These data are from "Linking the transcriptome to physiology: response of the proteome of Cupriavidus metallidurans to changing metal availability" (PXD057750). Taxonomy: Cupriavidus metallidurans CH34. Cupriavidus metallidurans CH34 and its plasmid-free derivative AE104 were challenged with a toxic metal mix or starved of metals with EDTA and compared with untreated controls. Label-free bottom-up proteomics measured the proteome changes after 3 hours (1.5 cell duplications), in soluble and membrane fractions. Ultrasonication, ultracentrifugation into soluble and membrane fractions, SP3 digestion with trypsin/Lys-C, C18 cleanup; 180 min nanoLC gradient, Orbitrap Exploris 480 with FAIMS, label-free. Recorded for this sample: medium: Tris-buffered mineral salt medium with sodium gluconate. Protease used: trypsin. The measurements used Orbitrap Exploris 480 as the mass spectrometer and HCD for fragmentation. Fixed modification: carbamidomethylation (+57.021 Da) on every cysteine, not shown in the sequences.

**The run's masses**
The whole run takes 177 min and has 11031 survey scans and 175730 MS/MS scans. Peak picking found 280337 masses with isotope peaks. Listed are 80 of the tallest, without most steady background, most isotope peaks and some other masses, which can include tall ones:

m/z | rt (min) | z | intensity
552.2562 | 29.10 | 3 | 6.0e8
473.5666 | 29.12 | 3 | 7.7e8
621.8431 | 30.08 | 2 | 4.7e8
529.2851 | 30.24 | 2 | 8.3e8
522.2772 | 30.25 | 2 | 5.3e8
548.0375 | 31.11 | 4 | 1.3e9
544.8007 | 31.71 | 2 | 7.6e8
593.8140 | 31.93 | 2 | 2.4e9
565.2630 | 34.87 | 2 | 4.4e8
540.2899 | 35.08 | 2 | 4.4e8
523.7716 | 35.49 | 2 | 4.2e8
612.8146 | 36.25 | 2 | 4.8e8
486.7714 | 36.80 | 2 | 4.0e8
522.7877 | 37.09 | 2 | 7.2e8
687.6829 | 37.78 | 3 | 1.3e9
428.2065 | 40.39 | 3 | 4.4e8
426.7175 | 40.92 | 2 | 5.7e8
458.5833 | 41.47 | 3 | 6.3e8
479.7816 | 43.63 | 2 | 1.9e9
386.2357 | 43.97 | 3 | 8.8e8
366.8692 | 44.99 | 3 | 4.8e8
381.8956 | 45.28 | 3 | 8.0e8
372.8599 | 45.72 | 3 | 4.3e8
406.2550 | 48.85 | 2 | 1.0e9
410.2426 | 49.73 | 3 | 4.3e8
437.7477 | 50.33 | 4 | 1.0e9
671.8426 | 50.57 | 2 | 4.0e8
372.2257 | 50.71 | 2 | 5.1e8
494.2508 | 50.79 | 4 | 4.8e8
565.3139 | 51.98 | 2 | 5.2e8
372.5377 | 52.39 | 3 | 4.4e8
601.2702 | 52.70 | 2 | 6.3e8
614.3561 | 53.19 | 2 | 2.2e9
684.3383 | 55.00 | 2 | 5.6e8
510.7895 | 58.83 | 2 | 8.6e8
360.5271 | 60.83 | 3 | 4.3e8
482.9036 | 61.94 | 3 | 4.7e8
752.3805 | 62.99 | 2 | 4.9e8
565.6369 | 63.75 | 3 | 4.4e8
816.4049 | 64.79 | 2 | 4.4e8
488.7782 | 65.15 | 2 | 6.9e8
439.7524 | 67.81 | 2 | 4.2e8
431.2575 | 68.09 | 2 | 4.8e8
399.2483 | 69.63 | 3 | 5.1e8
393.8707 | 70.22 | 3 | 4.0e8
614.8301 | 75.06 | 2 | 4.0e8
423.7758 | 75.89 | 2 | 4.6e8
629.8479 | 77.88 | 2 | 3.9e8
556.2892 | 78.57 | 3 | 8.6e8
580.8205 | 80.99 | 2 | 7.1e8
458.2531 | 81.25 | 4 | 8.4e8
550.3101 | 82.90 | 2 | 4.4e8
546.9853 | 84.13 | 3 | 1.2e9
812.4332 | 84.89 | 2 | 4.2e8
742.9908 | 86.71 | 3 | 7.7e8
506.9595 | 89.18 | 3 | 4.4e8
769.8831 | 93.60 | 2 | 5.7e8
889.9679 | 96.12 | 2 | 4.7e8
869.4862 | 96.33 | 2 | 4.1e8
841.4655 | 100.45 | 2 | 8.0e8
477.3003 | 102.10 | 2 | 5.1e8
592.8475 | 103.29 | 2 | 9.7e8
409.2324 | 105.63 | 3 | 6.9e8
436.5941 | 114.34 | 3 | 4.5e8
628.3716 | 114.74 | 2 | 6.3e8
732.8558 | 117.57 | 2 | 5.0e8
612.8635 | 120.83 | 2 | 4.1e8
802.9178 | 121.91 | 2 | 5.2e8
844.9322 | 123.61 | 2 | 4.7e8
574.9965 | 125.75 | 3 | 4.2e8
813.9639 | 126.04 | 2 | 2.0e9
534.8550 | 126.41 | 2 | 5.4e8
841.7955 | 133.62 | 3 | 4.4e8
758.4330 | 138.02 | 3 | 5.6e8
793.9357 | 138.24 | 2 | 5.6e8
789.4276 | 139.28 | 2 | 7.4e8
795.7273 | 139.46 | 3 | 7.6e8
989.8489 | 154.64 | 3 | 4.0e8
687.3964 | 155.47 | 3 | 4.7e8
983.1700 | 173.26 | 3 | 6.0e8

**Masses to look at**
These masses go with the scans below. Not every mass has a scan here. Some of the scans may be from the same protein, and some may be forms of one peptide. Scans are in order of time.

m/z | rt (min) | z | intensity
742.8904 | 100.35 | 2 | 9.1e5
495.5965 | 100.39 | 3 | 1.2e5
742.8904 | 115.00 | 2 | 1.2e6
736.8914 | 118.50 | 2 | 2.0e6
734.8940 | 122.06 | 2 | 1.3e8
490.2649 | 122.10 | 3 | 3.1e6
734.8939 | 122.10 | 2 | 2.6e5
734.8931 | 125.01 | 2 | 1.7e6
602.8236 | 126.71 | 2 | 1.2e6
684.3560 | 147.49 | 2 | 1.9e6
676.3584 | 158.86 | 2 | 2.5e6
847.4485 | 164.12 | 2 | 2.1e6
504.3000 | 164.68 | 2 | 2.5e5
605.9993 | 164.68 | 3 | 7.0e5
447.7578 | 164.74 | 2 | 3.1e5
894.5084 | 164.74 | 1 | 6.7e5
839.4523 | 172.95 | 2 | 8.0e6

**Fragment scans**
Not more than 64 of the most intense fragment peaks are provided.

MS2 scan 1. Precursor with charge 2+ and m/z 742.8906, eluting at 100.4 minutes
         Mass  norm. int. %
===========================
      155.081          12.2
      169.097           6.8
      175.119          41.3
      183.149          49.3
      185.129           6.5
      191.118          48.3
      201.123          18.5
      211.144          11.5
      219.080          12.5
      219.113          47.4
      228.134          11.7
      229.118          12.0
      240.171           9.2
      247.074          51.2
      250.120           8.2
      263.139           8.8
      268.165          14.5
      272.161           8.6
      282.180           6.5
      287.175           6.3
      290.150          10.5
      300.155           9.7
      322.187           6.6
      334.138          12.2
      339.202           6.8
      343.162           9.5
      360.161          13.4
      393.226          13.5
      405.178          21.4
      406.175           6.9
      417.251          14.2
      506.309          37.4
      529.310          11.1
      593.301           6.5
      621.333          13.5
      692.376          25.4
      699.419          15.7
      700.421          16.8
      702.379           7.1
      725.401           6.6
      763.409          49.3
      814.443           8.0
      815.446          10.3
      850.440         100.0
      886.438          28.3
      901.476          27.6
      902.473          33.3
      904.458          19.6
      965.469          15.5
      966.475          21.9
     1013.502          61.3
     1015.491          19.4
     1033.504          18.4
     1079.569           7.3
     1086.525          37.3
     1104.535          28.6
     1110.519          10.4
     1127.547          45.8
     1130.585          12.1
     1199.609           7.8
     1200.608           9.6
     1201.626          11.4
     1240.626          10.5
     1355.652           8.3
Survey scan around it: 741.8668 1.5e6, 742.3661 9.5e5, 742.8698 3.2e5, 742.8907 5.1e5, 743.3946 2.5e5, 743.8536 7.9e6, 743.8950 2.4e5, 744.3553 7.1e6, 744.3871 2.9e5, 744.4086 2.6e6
Putative peptide: LGPIAEW(ox)GLDLER, probability 90%
Source protein: Ferredoxin--NADP reductase 2 (Rmet_2452, Q1LKJ7)
Matched peaks: {"y(1)": 175.119, "a(3)": 240.171, "b(3)": 268.165, "PIA internal": 282.180, "GPIA internal": 339.202, "y(3)": 417.251, "y(6)": 702.379, "y(7)-18": 886.438, "y(7)": 904.458, "y(8)-18": 1015.491, "y(8)": 1033.504, "y(9)-18": 1086.525, "y(9)": 1104.535, "y(10)-18": 1199.609, "y(10)-17": 1200.608}

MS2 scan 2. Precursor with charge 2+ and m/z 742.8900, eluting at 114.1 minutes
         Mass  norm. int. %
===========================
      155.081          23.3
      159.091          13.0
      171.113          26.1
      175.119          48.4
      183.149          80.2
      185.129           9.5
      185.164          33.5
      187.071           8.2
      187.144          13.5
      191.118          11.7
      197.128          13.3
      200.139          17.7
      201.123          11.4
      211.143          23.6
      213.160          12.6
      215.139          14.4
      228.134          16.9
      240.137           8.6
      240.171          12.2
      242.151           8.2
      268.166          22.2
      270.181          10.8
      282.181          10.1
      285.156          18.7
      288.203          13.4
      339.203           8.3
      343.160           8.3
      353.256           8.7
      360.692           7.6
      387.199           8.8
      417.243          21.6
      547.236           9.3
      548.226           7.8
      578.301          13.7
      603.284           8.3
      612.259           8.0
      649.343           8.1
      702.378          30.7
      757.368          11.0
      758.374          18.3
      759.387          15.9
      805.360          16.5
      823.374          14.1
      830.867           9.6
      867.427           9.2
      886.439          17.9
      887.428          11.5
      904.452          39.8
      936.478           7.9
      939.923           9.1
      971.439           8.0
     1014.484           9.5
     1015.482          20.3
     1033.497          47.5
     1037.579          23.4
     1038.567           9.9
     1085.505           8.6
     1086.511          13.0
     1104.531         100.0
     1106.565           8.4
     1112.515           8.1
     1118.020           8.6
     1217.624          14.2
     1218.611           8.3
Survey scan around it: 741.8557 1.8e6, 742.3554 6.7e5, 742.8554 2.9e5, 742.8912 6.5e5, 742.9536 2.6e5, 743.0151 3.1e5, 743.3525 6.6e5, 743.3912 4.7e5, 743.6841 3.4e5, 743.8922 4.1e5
The same precursor as scan 1, but 14 min later. Recurring here: scan 1's b(3), y(1), y(3), y(6), y(7), y(8) and y(9).
Putative peptide: LGPIAEW(ox)GLDLER, probability 90%
Source protein: Ferredoxin--NADP reductase 2 (Rmet_2452, Q1LKJ7)
Matched peaks: {"imm. W": 159.091, "b(2)": 171.113, "y(1)": 175.119, "a(3)": 240.171, "b(3)": 268.166, "PIA internal": 282.181, "GPIA internal": 339.203, "y(3)": 417.243, "y(6)": 702.378, "y(7)-18": 886.439, "y(7)-17": 887.428, "y(7)": 904.452, "y(8)-18": 1015.482, "y(8)": 1033.497, "y(9)": 1104.531, "y(10)": 1217.624}

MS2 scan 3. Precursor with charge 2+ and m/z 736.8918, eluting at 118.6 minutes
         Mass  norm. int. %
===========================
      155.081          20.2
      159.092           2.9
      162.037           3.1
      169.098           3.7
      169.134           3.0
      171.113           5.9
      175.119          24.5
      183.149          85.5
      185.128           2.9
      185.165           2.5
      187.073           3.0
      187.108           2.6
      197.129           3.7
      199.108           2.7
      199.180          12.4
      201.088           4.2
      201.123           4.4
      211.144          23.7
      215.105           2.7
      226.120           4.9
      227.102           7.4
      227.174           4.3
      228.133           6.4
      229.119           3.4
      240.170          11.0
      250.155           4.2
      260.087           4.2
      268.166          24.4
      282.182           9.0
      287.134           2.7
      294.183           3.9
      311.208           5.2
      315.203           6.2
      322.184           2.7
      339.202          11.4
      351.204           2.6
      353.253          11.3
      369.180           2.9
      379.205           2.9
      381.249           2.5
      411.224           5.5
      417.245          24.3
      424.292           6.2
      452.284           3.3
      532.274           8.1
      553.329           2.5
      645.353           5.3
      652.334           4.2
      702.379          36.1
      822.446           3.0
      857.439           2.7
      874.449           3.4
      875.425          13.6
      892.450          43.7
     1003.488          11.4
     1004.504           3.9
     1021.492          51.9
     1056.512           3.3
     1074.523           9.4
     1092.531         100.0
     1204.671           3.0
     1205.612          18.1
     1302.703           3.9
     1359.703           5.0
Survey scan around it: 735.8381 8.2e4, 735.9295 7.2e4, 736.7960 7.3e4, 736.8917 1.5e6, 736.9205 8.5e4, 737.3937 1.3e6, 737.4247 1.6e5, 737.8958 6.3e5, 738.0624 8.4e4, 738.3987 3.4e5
Against scan 2, the neutral mass is about 12.00 Da lighter. Shared peaks include that scan's b(2), b(3), y(1), y(3) and y(6). Shifted by that mass: scan 2's y(7) to 892.450, y(8) to 1021.492, y(9) to 1092.531, y(10) to 1205.612.
Putative peptide: LGPIAEW(kyn)GLDLER, probability 90%
Source protein: Ferredoxin--NADP reductase 2 (Rmet_2452, Q1LKJ7)
Matched peaks: {"GP internal": 155.081, "imm. W": 159.092, "b(2)": 171.113, "y(1)": 175.119, "PI-28 internal": 183.149, "IA internal": 185.128, "AE internal": 201.088, "LD-28 internal": 201.123, "PI internal": 211.144, "LD internal": 229.119, "a(3)": 240.170, "b(3)-18": 250.155, "b(3)": 268.166, "PIA internal": 282.182, "y(2)-17": 287.134, "GPIA internal": 339.202, "a(4)": 353.253, "b(4)": 381.249, "PIAE internal": 411.224, "y(3)": 417.245, "a(5)": 424.292, "b(5)": 452.284, "y(4)": 532.274, "y(5)": 645.353, "y(6)": 702.379, "y(7)-18": 874.449, "y(7)-17": 875.425, "y(7)": 892.450, "y(8)-18": 1003.488, "y(8)": 1021.492, "y(9)-18": 1074.523, "y(9)": 1092.531, "y(10)": 1205.612, "y(12)": 1359.703}

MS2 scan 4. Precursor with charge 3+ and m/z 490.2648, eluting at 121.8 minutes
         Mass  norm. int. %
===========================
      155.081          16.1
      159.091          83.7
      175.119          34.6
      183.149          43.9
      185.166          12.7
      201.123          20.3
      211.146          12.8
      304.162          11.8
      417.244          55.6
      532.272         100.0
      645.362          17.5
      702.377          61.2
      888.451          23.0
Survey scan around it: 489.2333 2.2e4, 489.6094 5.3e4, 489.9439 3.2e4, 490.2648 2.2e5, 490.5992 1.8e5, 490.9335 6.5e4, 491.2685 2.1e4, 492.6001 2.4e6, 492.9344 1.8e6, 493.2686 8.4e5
Compared with scan 3, the neutral mass is about 4.00 Da lighter. Recurring here: scan 3's y(1), y(3), y(4), y(5) and y(6). Moved by the same mass: that scan's y(7) to 888.451.
Putative peptide: LGPIAEWGLDLER, probability 99%
Source protein: Ferredoxin--NADP reductase 2 (Rmet_2452, Q1LKJ7)
Matched peaks: {"GP internal": 155.081, "imm. W": 159.091, "y(1)": 175.119, "PI-28 internal": 183.149, "PI internal": 211.146, "y(2)": 304.162, "y(3)": 417.244, "y(4)": 532.272, "y(5)": 645.362, "y(6)": 702.377, "y(7)": 888.451}

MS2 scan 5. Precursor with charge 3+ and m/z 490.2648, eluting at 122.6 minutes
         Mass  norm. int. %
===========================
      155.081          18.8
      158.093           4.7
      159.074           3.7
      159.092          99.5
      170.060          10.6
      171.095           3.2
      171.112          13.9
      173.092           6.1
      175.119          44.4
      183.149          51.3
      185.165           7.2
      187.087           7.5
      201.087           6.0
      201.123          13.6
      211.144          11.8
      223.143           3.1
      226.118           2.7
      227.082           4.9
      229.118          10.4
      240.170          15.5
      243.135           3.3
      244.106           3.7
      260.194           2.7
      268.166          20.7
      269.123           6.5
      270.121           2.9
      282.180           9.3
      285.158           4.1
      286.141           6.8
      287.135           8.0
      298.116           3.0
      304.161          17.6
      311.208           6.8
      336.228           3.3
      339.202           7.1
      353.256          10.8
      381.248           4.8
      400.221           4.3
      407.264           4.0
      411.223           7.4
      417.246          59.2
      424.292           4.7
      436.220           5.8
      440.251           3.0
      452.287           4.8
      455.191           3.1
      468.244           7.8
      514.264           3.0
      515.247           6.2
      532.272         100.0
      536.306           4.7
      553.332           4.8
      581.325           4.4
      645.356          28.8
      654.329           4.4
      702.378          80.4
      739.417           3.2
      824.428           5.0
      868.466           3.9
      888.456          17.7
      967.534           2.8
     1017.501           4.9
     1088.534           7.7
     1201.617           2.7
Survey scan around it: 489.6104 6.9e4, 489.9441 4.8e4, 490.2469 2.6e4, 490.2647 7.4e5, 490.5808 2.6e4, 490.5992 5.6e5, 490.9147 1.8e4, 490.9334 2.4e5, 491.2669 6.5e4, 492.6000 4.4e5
Same precursor as scan 4. Shared peaks include scan 4's y(1), y(2), y(3), y(4), y(5), y(6) and y(7).
Putative peptide: LGPIAEWGLDLER, probability 99%
Source protein: Ferredoxin--NADP reductase 2 (Rmet_2452, Q1LKJ7)
Matched peaks: {"GP internal": 155.081, "y(1)-17": 158.093, "imm. W": 159.092, "b(2)": 171.112, "AE-28 internal": 173.092, "y(1)": 175.119, "PI-28 internal": 183.149, "AE internal": 201.087, "LD-28 internal": 201.123, "PI internal": 211.144, "LD internal": 229.118, "a(3)": 240.170, "LE internal": 243.135, "WG internal": 244.106, "b(3)": 268.166, "PIA internal": 282.180, "GLD internal": 286.141, "y(2)-17": 287.135, "y(2)": 304.161, "GPIA internal": 339.202, "a(4)": 353.256, "b(4)": 381.248, "y(3)-17": 400.221, "PIAE internal": 411.223, "y(3)": 417.246, "a(5)": 424.292, "y(7)-17^2": 436.220, "b(5)": 452.287, "y(4)-18": 514.264, "y(4)-17": 515.247, "y(4)": 532.272, "a(6)": 553.332, "b(6)": 581.325, "y(5)": 645.356, "y(6)": 702.378, "b(8)": 824.428, "y(7)": 888.456, "y(8)": 1017.501, "y(9)": 1088.534, "y(10)": 1201.617}

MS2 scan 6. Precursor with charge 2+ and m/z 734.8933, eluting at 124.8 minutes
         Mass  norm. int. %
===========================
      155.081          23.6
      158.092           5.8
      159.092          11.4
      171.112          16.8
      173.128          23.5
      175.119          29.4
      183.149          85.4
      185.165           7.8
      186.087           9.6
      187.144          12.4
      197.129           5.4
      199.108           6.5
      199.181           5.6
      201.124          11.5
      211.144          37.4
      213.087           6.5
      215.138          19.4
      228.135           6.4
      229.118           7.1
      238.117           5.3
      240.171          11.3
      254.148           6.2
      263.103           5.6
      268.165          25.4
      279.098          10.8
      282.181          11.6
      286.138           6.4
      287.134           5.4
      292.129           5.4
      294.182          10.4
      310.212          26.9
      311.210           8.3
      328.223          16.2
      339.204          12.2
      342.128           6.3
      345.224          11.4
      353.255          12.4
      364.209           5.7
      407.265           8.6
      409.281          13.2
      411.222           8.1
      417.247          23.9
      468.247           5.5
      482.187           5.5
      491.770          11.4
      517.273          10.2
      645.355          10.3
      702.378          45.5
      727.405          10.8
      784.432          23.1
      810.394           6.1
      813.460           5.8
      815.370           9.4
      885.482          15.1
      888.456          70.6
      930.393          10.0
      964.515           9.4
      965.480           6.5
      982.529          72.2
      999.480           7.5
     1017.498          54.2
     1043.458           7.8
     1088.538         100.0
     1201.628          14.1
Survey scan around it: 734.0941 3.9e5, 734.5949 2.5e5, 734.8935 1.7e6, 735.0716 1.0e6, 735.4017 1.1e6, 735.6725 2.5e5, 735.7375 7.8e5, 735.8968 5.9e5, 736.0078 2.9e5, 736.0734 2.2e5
Same neutral mass as scan 4, at another charge, but 3 min later. The peaks in common include that scan's y(1), y(3), y(5), y(6) and y(7).
Putative peptide: LGPIAEWGLDLER, probability 99%
Source protein: Ferredoxin--NADP reductase 2 (Rmet_2452, Q1LKJ7)
Matched peaks: {"y(1)-17": 158.092, "imm. W": 159.092, "b(2)": 171.112, "y(1)": 175.119, "a(3)": 240.171, "b(3)": 268.165, "PIA internal": 282.181, "GLD internal": 286.138, "y(2)-17": 287.134, "GPIA internal": 339.204, "PIAE internal": 411.222, "y(3)": 417.247, "y(5)": 645.355, "y(6)": 702.378, "y(7)": 888.456, "y(8)-18": 999.480, "y(8)": 1017.498, "y(9)": 1088.538, "y(10)": 1201.628}
Looks chimeric with: TVPLVVPDEASIPTGPIGDAVR [z=3] - b(2) 201.124, y(3) 345.224, y(5) 517.273, y(7) 727.405, y(8) 784.432, y(9) 885.482, y(10) 982.529

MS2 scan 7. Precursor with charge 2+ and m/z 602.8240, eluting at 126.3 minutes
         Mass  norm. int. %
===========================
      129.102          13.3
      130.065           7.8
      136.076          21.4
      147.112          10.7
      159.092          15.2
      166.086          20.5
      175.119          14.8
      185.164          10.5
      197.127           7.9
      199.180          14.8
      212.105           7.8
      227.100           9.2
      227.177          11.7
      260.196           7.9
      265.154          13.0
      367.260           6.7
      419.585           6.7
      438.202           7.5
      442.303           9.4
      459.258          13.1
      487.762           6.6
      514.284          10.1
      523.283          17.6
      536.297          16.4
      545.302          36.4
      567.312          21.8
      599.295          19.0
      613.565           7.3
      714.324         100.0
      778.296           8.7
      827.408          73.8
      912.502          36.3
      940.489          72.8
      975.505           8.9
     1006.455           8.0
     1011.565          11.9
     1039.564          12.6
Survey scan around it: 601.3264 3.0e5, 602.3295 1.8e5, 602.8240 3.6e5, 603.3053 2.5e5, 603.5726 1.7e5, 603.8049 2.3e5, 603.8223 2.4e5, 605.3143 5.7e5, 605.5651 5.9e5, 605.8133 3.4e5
Putative peptide: RMPVDDILVF, probability 99%
Source protein: Ferredoxin--NADP reductase 2 (Rmet_2452, Q1LKJ7)
Matched peaks: {"y(1)": 166.086, "PV internal": 197.127, "IL-28 internal": 199.180, "IL internal": 227.177, "y(2)": 265.154, "b(5)": 599.295, "b(6)": 714.324, "b(7)": 827.408, "a(8)": 912.502, "b(8)": 940.489, "a(9)": 1011.565, "b(9)": 1039.564}

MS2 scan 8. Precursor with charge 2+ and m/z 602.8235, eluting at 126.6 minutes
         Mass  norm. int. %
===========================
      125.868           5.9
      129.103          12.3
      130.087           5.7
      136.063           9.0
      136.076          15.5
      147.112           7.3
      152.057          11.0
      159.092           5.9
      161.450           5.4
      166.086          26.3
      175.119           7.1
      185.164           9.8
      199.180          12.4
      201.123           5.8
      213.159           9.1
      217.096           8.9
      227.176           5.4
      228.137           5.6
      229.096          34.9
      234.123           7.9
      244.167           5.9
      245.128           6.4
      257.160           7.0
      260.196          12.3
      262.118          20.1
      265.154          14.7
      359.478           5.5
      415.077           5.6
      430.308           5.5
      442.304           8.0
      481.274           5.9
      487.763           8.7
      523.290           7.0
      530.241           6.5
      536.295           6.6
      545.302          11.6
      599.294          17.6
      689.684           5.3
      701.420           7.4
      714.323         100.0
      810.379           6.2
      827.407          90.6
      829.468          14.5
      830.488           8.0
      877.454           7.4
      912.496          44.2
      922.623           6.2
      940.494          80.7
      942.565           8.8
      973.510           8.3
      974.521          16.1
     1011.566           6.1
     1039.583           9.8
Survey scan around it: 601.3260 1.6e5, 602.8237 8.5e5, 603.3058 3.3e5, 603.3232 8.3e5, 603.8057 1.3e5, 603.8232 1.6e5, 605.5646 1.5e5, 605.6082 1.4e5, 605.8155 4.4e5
Same precursor as scan 7 and at about the same time. Recurring here: scan 7's b(5), b(6), b(7), b(8), y(1) and y(2).
Putative peptide: RMPVDDILVF, probability 99%
Source protein: Ferredoxin--NADP reductase 2 (Rmet_2452, Q1LKJ7)
Matched peaks: {"y(1)": 166.086, "LV-28 internal": 185.164, "IL-28 internal": 199.180, "LV internal": 213.159, "IL internal": 227.176, "y(2)": 265.154, "b(5)": 599.294, "b(6)": 714.323, "b(7)-17": 810.379, "b(7)": 827.407, "a(8)": 912.496, "b(8)": 940.494}

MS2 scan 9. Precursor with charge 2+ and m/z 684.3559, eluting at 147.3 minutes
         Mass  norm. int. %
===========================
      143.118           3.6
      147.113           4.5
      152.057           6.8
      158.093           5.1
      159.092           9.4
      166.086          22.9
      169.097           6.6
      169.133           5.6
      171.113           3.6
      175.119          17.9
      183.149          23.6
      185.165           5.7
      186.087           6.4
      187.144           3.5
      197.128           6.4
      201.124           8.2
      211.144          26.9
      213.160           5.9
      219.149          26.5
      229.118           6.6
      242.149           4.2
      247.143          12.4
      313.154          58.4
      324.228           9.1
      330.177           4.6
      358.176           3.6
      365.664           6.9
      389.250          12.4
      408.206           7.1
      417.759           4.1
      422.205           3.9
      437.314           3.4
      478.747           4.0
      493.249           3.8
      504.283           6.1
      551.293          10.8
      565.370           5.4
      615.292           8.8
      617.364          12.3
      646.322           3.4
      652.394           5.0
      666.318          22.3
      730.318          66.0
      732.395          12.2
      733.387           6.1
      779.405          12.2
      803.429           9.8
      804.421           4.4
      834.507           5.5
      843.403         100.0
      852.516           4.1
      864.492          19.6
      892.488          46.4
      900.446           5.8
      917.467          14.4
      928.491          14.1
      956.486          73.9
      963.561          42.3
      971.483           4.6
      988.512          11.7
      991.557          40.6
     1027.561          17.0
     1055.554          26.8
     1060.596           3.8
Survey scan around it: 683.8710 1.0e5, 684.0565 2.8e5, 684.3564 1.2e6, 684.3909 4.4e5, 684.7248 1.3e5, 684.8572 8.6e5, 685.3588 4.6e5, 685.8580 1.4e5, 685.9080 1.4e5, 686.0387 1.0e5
Putative peptide: RM(ox)PVDDILVFF, probability 95%
Source protein: Ferredoxin--NADP reductase 2 (Rmet_2452, Q1LKJ7)
Matched peaks: {"y(1)": 166.086, "y(2)": 313.154, "b(6)^2": 365.664, "b(7)^2": 422.205, "b(8)^2": 478.747, "b(5)-64": 551.293, "b(5)": 615.292, "b(6)-64": 666.318, "b(6)": 730.318, "b(7)-64": 779.405, "b(7)": 843.403, "b(8)-64": 892.488, "a(8)": 928.491, "b(8)": 956.486, "b(9)-64": 991.557, "a(9)": 1027.561, "b(9)": 1055.554}

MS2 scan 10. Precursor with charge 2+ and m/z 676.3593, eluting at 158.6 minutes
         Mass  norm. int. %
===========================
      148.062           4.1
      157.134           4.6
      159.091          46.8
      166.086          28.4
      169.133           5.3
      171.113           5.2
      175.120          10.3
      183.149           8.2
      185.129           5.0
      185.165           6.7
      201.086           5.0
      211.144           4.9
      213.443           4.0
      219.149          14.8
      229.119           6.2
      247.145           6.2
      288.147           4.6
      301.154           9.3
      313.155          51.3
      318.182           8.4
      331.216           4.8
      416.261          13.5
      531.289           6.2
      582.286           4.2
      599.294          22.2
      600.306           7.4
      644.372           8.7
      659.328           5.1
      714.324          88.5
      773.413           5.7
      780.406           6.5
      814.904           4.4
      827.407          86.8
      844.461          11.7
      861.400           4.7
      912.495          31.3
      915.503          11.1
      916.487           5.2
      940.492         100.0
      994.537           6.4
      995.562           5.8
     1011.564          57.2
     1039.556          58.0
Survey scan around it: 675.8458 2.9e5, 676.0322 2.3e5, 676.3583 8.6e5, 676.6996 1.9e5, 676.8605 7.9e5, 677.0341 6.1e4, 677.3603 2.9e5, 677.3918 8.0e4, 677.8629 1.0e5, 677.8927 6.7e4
Compared with scan 9, the neutral mass is about 15.99 Da lighter. The peaks in common include that scan's y(1) and y(2). Shifted by that mass: scan 9's b(5) to 599.294, b(6) to 714.324, b(7) to 827.407, b(8) to 940.492, b(9) to 1039.556.
Putative peptide: RMPVDDILVFF, probability 99%
Source protein: Ferredoxin--NADP reductase 2 (Rmet_2452, Q1LKJ7)
Matched peaks: {"y(1)": 166.086, "VF-28 internal": 219.149, "DI internal": 229.119, "VF internal": 247.145, "b(2)": 288.147, "y(2)": 313.155, "b(5)": 599.294, "b(6)": 714.324, "b(7)": 827.407, "a(8)": 912.495, "b(8)": 940.492, "a(9)": 1011.564, "b(9)": 1039.556}

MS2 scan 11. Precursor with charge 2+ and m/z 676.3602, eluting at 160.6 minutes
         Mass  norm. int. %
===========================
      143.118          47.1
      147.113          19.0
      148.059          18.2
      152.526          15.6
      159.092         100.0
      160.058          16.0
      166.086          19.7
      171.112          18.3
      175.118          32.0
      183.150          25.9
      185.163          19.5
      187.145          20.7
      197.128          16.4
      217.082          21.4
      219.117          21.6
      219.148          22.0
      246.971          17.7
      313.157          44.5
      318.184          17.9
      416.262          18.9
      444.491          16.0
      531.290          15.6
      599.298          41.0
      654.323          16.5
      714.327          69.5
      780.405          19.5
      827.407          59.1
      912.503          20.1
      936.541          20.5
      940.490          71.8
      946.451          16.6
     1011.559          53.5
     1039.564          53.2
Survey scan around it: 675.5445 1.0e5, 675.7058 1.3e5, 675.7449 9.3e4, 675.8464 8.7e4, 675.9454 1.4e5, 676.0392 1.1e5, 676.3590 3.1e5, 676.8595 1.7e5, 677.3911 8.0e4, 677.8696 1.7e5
Same precursor as scan 10, but 2 min later. Shared peaks include scan 10's b(5), b(6), b(7), b(8), b(9), y(1) and y(2).
Putative peptide: RMPVDDILVFF, probability 99%
Source protein: Ferredoxin--NADP reductase 2 (Rmet_2452, Q1LKJ7)
Matched peaks: {"y(1)": 166.086, "y(2)": 313.157, "b(5)": 599.298, "b(6)": 714.327, "b(7)": 827.407, "a(8)": 912.503, "b(8)": 940.490, "b(9)": 1039.564}

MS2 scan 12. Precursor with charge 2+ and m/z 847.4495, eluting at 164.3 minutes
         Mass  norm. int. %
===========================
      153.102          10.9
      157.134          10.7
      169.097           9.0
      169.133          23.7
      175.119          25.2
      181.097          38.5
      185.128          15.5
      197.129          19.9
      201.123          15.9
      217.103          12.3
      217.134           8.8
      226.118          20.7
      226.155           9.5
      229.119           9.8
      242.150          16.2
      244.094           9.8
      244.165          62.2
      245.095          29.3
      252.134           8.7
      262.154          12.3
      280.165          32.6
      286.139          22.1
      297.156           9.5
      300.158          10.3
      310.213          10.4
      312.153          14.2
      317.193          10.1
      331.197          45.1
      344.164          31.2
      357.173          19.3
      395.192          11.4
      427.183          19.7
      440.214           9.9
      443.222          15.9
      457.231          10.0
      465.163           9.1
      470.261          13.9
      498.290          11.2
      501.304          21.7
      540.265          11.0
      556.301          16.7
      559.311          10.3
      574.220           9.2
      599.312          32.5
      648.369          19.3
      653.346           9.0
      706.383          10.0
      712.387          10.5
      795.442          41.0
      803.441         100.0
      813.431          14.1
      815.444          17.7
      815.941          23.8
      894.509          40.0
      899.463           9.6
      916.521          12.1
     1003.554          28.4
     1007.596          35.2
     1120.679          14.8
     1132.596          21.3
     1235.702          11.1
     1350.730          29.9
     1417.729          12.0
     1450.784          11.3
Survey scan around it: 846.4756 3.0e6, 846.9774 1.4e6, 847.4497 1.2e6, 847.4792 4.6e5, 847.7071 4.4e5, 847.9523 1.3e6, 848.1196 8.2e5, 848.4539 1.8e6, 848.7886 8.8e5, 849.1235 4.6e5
Putative peptide: M(ox)PVDDILVFFGLSPK, probability 99%
Source protein: Ferredoxin--NADP reductase 2 (Rmet_2452, Q1LKJ7)
Matched peaks: {"b(2)-64": 181.097, "a(2)": 217.103, "y(2)-18": 226.155, "y(2)": 244.165, "b(2)": 245.095, "b(3)-64": 280.165, "PVD internal": 312.153, "y(3)": 331.197, "b(3)": 344.164, "b(4)-64": 395.192, "PVDD internal": 427.183, "DDIL internal": 457.231, "y(5)": 501.304, "PVDDI internal": 540.265, "b(5)": 574.220, "y(6)": 648.369, "PVDDIL internal": 653.346, "y(7)": 795.442, "precursor-64^2": 815.444, "precursor-64^2 M+1": 815.941, "y(8)": 894.509, "b(8)": 899.463, "y(9)": 1007.596, "y(10)": 1120.679, "y(11)": 1235.702, "y(12)": 1350.730}
Looks chimeric with: ADVALVEIGGTVGDIESLPFLEAAR [z=3] - y(1) 175.119, b(3) 286.139, y(3) 317.193, b(5) 470.261, y(7) 803.441, y(8) 916.521, y(9) 1003.554, y(10) 1132.596, y(13) 1417.729

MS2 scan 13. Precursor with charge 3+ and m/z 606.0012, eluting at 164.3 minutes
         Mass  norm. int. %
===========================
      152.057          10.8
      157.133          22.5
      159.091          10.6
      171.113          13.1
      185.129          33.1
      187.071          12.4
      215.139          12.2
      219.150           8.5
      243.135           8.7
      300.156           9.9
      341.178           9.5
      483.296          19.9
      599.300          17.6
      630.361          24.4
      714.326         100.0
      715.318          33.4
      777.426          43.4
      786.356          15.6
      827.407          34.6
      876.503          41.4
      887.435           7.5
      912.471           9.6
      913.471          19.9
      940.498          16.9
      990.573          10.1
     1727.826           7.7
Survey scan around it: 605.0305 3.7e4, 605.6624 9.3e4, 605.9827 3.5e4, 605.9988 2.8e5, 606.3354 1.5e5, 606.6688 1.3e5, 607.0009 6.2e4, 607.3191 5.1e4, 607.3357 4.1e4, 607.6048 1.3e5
Putative peptide: RMPVDDILVFFGLS(-h2o)PK, probability 35%
Source protein: Ferredoxin--NADP reductase 2 (Rmet_2452, Q1LKJ7), if the peptide is right
Matched peaks: {"GL internal": 171.113, "b(5)^2": 300.156, "y(5)": 483.296, "b(5)": 599.300, "y(6)": 630.361, "b(6)": 714.326, "y(7)": 777.426, "b(7)": 827.407, "y(8)": 876.503, "b(8)": 940.498}

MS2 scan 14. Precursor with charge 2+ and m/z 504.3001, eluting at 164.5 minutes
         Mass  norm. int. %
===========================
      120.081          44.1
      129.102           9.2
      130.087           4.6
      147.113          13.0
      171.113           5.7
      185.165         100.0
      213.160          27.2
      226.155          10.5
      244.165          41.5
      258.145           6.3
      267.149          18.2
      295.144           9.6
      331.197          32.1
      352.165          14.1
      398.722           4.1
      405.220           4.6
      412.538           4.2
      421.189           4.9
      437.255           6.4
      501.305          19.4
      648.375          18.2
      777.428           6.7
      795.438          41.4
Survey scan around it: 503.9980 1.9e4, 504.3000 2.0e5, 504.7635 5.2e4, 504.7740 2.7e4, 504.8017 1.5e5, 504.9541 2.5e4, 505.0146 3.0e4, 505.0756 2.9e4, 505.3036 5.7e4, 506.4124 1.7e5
Against scan 12, the neutral mass is about 686.30 Da lighter. Recurring here: scan 12's y(2), y(3), y(5), y(6) and y(7). Moved by the same mass: scan 12's b(8) to 213.160 (b(2) here).
Putative peptide: LVFFGLSPK, probability 99%
Source protein: Ferredoxin--NADP reductase 2 (Rmet_2452, Q1LKJ7)
Matched peaks: {"imm. F": 120.081, "y(1)-18": 129.102, "y(1)-17": 130.087, "y(1)": 147.113, "GL internal": 171.113, "a(2)": 185.165, "b(2)": 213.160, "y(2)-18": 226.155, "y(2)": 244.165, "GLS internal": 258.145, "FF-28 internal": 267.149, "FF internal": 295.144, "y(3)": 331.197, "FFG internal": 352.165, "y(5)": 501.305, "y(6)": 648.375, "y(7)-18": 777.428, "y(7)": 795.438}

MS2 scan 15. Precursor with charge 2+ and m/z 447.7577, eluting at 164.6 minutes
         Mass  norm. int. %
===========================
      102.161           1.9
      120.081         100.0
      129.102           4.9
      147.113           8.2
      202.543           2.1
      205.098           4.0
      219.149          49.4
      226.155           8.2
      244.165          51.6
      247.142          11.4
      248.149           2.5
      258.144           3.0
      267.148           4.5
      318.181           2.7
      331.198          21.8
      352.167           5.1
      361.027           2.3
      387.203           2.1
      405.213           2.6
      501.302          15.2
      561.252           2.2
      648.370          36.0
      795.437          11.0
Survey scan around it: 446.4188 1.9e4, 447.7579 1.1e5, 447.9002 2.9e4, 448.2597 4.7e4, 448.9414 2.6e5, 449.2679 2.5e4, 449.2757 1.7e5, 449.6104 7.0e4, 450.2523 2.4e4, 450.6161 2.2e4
Against scan 14, the neutral mass is about 113.08 Da lighter. Recurring here: that scan's y(1), y(2), y(3), y(5), y(6) and y(7).
Putative peptide: VFFGLSPK, probability 99%
Source protein: Ferredoxin--NADP reductase 2 (Rmet_2452, Q1LKJ7)
Matched peaks: {"imm. F": 120.081, "y(1)-18": 129.102, "y(1)": 147.113, "FG internal": 205.098, "a(2)": 219.149, "y(2)-18": 226.155, "y(2)": 244.165, "b(2)": 247.142, "GLS internal": 258.144, "FGL internal": 318.181, "y(3)": 331.198, "FFG internal": 352.167, "FGLS internal": 405.213, "y(5)": 501.302, "y(6)": 648.370, "y(7)": 795.437}

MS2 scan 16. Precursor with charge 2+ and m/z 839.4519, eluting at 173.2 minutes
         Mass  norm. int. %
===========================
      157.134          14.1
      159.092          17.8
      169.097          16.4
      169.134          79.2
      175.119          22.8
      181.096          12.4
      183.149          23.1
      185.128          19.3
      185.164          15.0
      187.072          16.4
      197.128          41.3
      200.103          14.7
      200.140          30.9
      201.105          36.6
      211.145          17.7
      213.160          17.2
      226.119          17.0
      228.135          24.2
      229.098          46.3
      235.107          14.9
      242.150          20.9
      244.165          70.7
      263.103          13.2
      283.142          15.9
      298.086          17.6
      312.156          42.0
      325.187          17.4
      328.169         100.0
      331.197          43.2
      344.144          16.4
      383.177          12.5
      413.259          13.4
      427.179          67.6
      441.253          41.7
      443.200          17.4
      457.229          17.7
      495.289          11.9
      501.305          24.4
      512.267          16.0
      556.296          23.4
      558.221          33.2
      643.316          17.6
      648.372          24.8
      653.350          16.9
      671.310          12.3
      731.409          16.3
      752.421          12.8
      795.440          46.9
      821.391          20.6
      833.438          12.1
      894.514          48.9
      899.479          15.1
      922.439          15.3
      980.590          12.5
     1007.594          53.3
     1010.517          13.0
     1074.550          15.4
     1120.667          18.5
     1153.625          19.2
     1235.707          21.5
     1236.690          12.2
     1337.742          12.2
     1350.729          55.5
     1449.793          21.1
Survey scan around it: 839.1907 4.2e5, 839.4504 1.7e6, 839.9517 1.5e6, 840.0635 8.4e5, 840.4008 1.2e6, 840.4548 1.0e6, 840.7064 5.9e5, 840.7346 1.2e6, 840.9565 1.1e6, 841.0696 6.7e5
Relative to scan 12, the neutral mass is about 16.00 Da lighter. Shared peaks include scan 12's y(5), y(6), y(7), y(8), y(9), y(10), y(11) and y(12). Shifted by that mass: scan 12's b(2) to 229.098, b(3) to 328.169, b(5) to 558.221.
Putative peptide: MPVDDILVFFGLSPK, probability 99%
Source protein: Ferredoxin--NADP reductase 2 (Rmet_2452, Q1LKJ7)
Matched peaks: {"PV-28 internal": 169.134, "LV-28 internal": 185.164, "PV internal": 197.128, "a(2)": 201.105, "LV internal": 213.160, "b(2)": 229.098, "y(2)": 244.165, "PVD internal": 312.156, "b(3)": 328.169, "y(3)": 331.197, "DDI internal": 344.144, "PVDD internal": 427.179, "b(4)": 443.200, "DDIL internal": 457.229, "y(9)-18^2": 495.289, "y(5)": 501.305, "b(5)": 558.221, "a(6)": 643.316, "y(6)": 648.372, "PVDDIL internal": 653.350, "b(6)": 671.310, "y(7)": 795.440, "y(8)": 894.514, "y(9)": 1007.594, "y(10)": 1120.667, "y(11)": 1235.707, "y(12)": 1350.729, "y(13)": 1449.793}

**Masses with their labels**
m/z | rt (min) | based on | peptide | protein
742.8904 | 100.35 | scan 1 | LGPIAEW(ox)GLDLER | Rmet_2452
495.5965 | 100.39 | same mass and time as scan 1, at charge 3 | LGPIAEW(ox)GLDLER | Rmet_2452
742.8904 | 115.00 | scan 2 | LGPIAEW(ox)GLDLER | Rmet_2452
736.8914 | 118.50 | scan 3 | LGPIAEW(kyn)GLDLER | Rmet_2452
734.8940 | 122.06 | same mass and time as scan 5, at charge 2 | LGPIAEWGLDLER | Rmet_2452
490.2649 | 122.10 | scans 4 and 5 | LGPIAEWGLDLER | Rmet_2452
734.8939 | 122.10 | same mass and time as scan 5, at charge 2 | LGPIAEWGLDLER | Rmet_2452
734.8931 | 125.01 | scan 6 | LGPIAEWGLDLER | Rmet_2452
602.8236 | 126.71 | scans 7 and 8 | RMPVDDILVF | Rmet_2452
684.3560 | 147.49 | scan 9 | RM(ox)PVDDILVFF | Rmet_2452
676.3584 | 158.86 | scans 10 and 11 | RMPVDDILVFF | Rmet_2452
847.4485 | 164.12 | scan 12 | M(ox)PVDDILVFFGLSPK | Rmet_2452
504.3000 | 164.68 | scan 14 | LVFFGLSPK | Rmet_2452
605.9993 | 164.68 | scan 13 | RMPVDDILVFFGLS(-h2o)PK (only a guess) | Rmet_2452, if the peptide is right
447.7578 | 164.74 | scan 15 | VFFGLSPK | Rmet_2452
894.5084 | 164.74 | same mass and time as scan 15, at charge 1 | VFFGLSPK | Rmet_2452
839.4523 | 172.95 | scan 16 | MPVDDILVFFGLSPK | Rmet_2452

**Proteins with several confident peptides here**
- Scans 1, 2, 3, 4, 5, 6, 7, 8, 9, 10, 11, 12, 14, 15 and 16: 6 peptides of Ferredoxin--NADP reductase 2 (Rmet_2452, Q1LKJ7). These scans cover residues 259-287 of its 367 residues. Scan 13 may belong here too.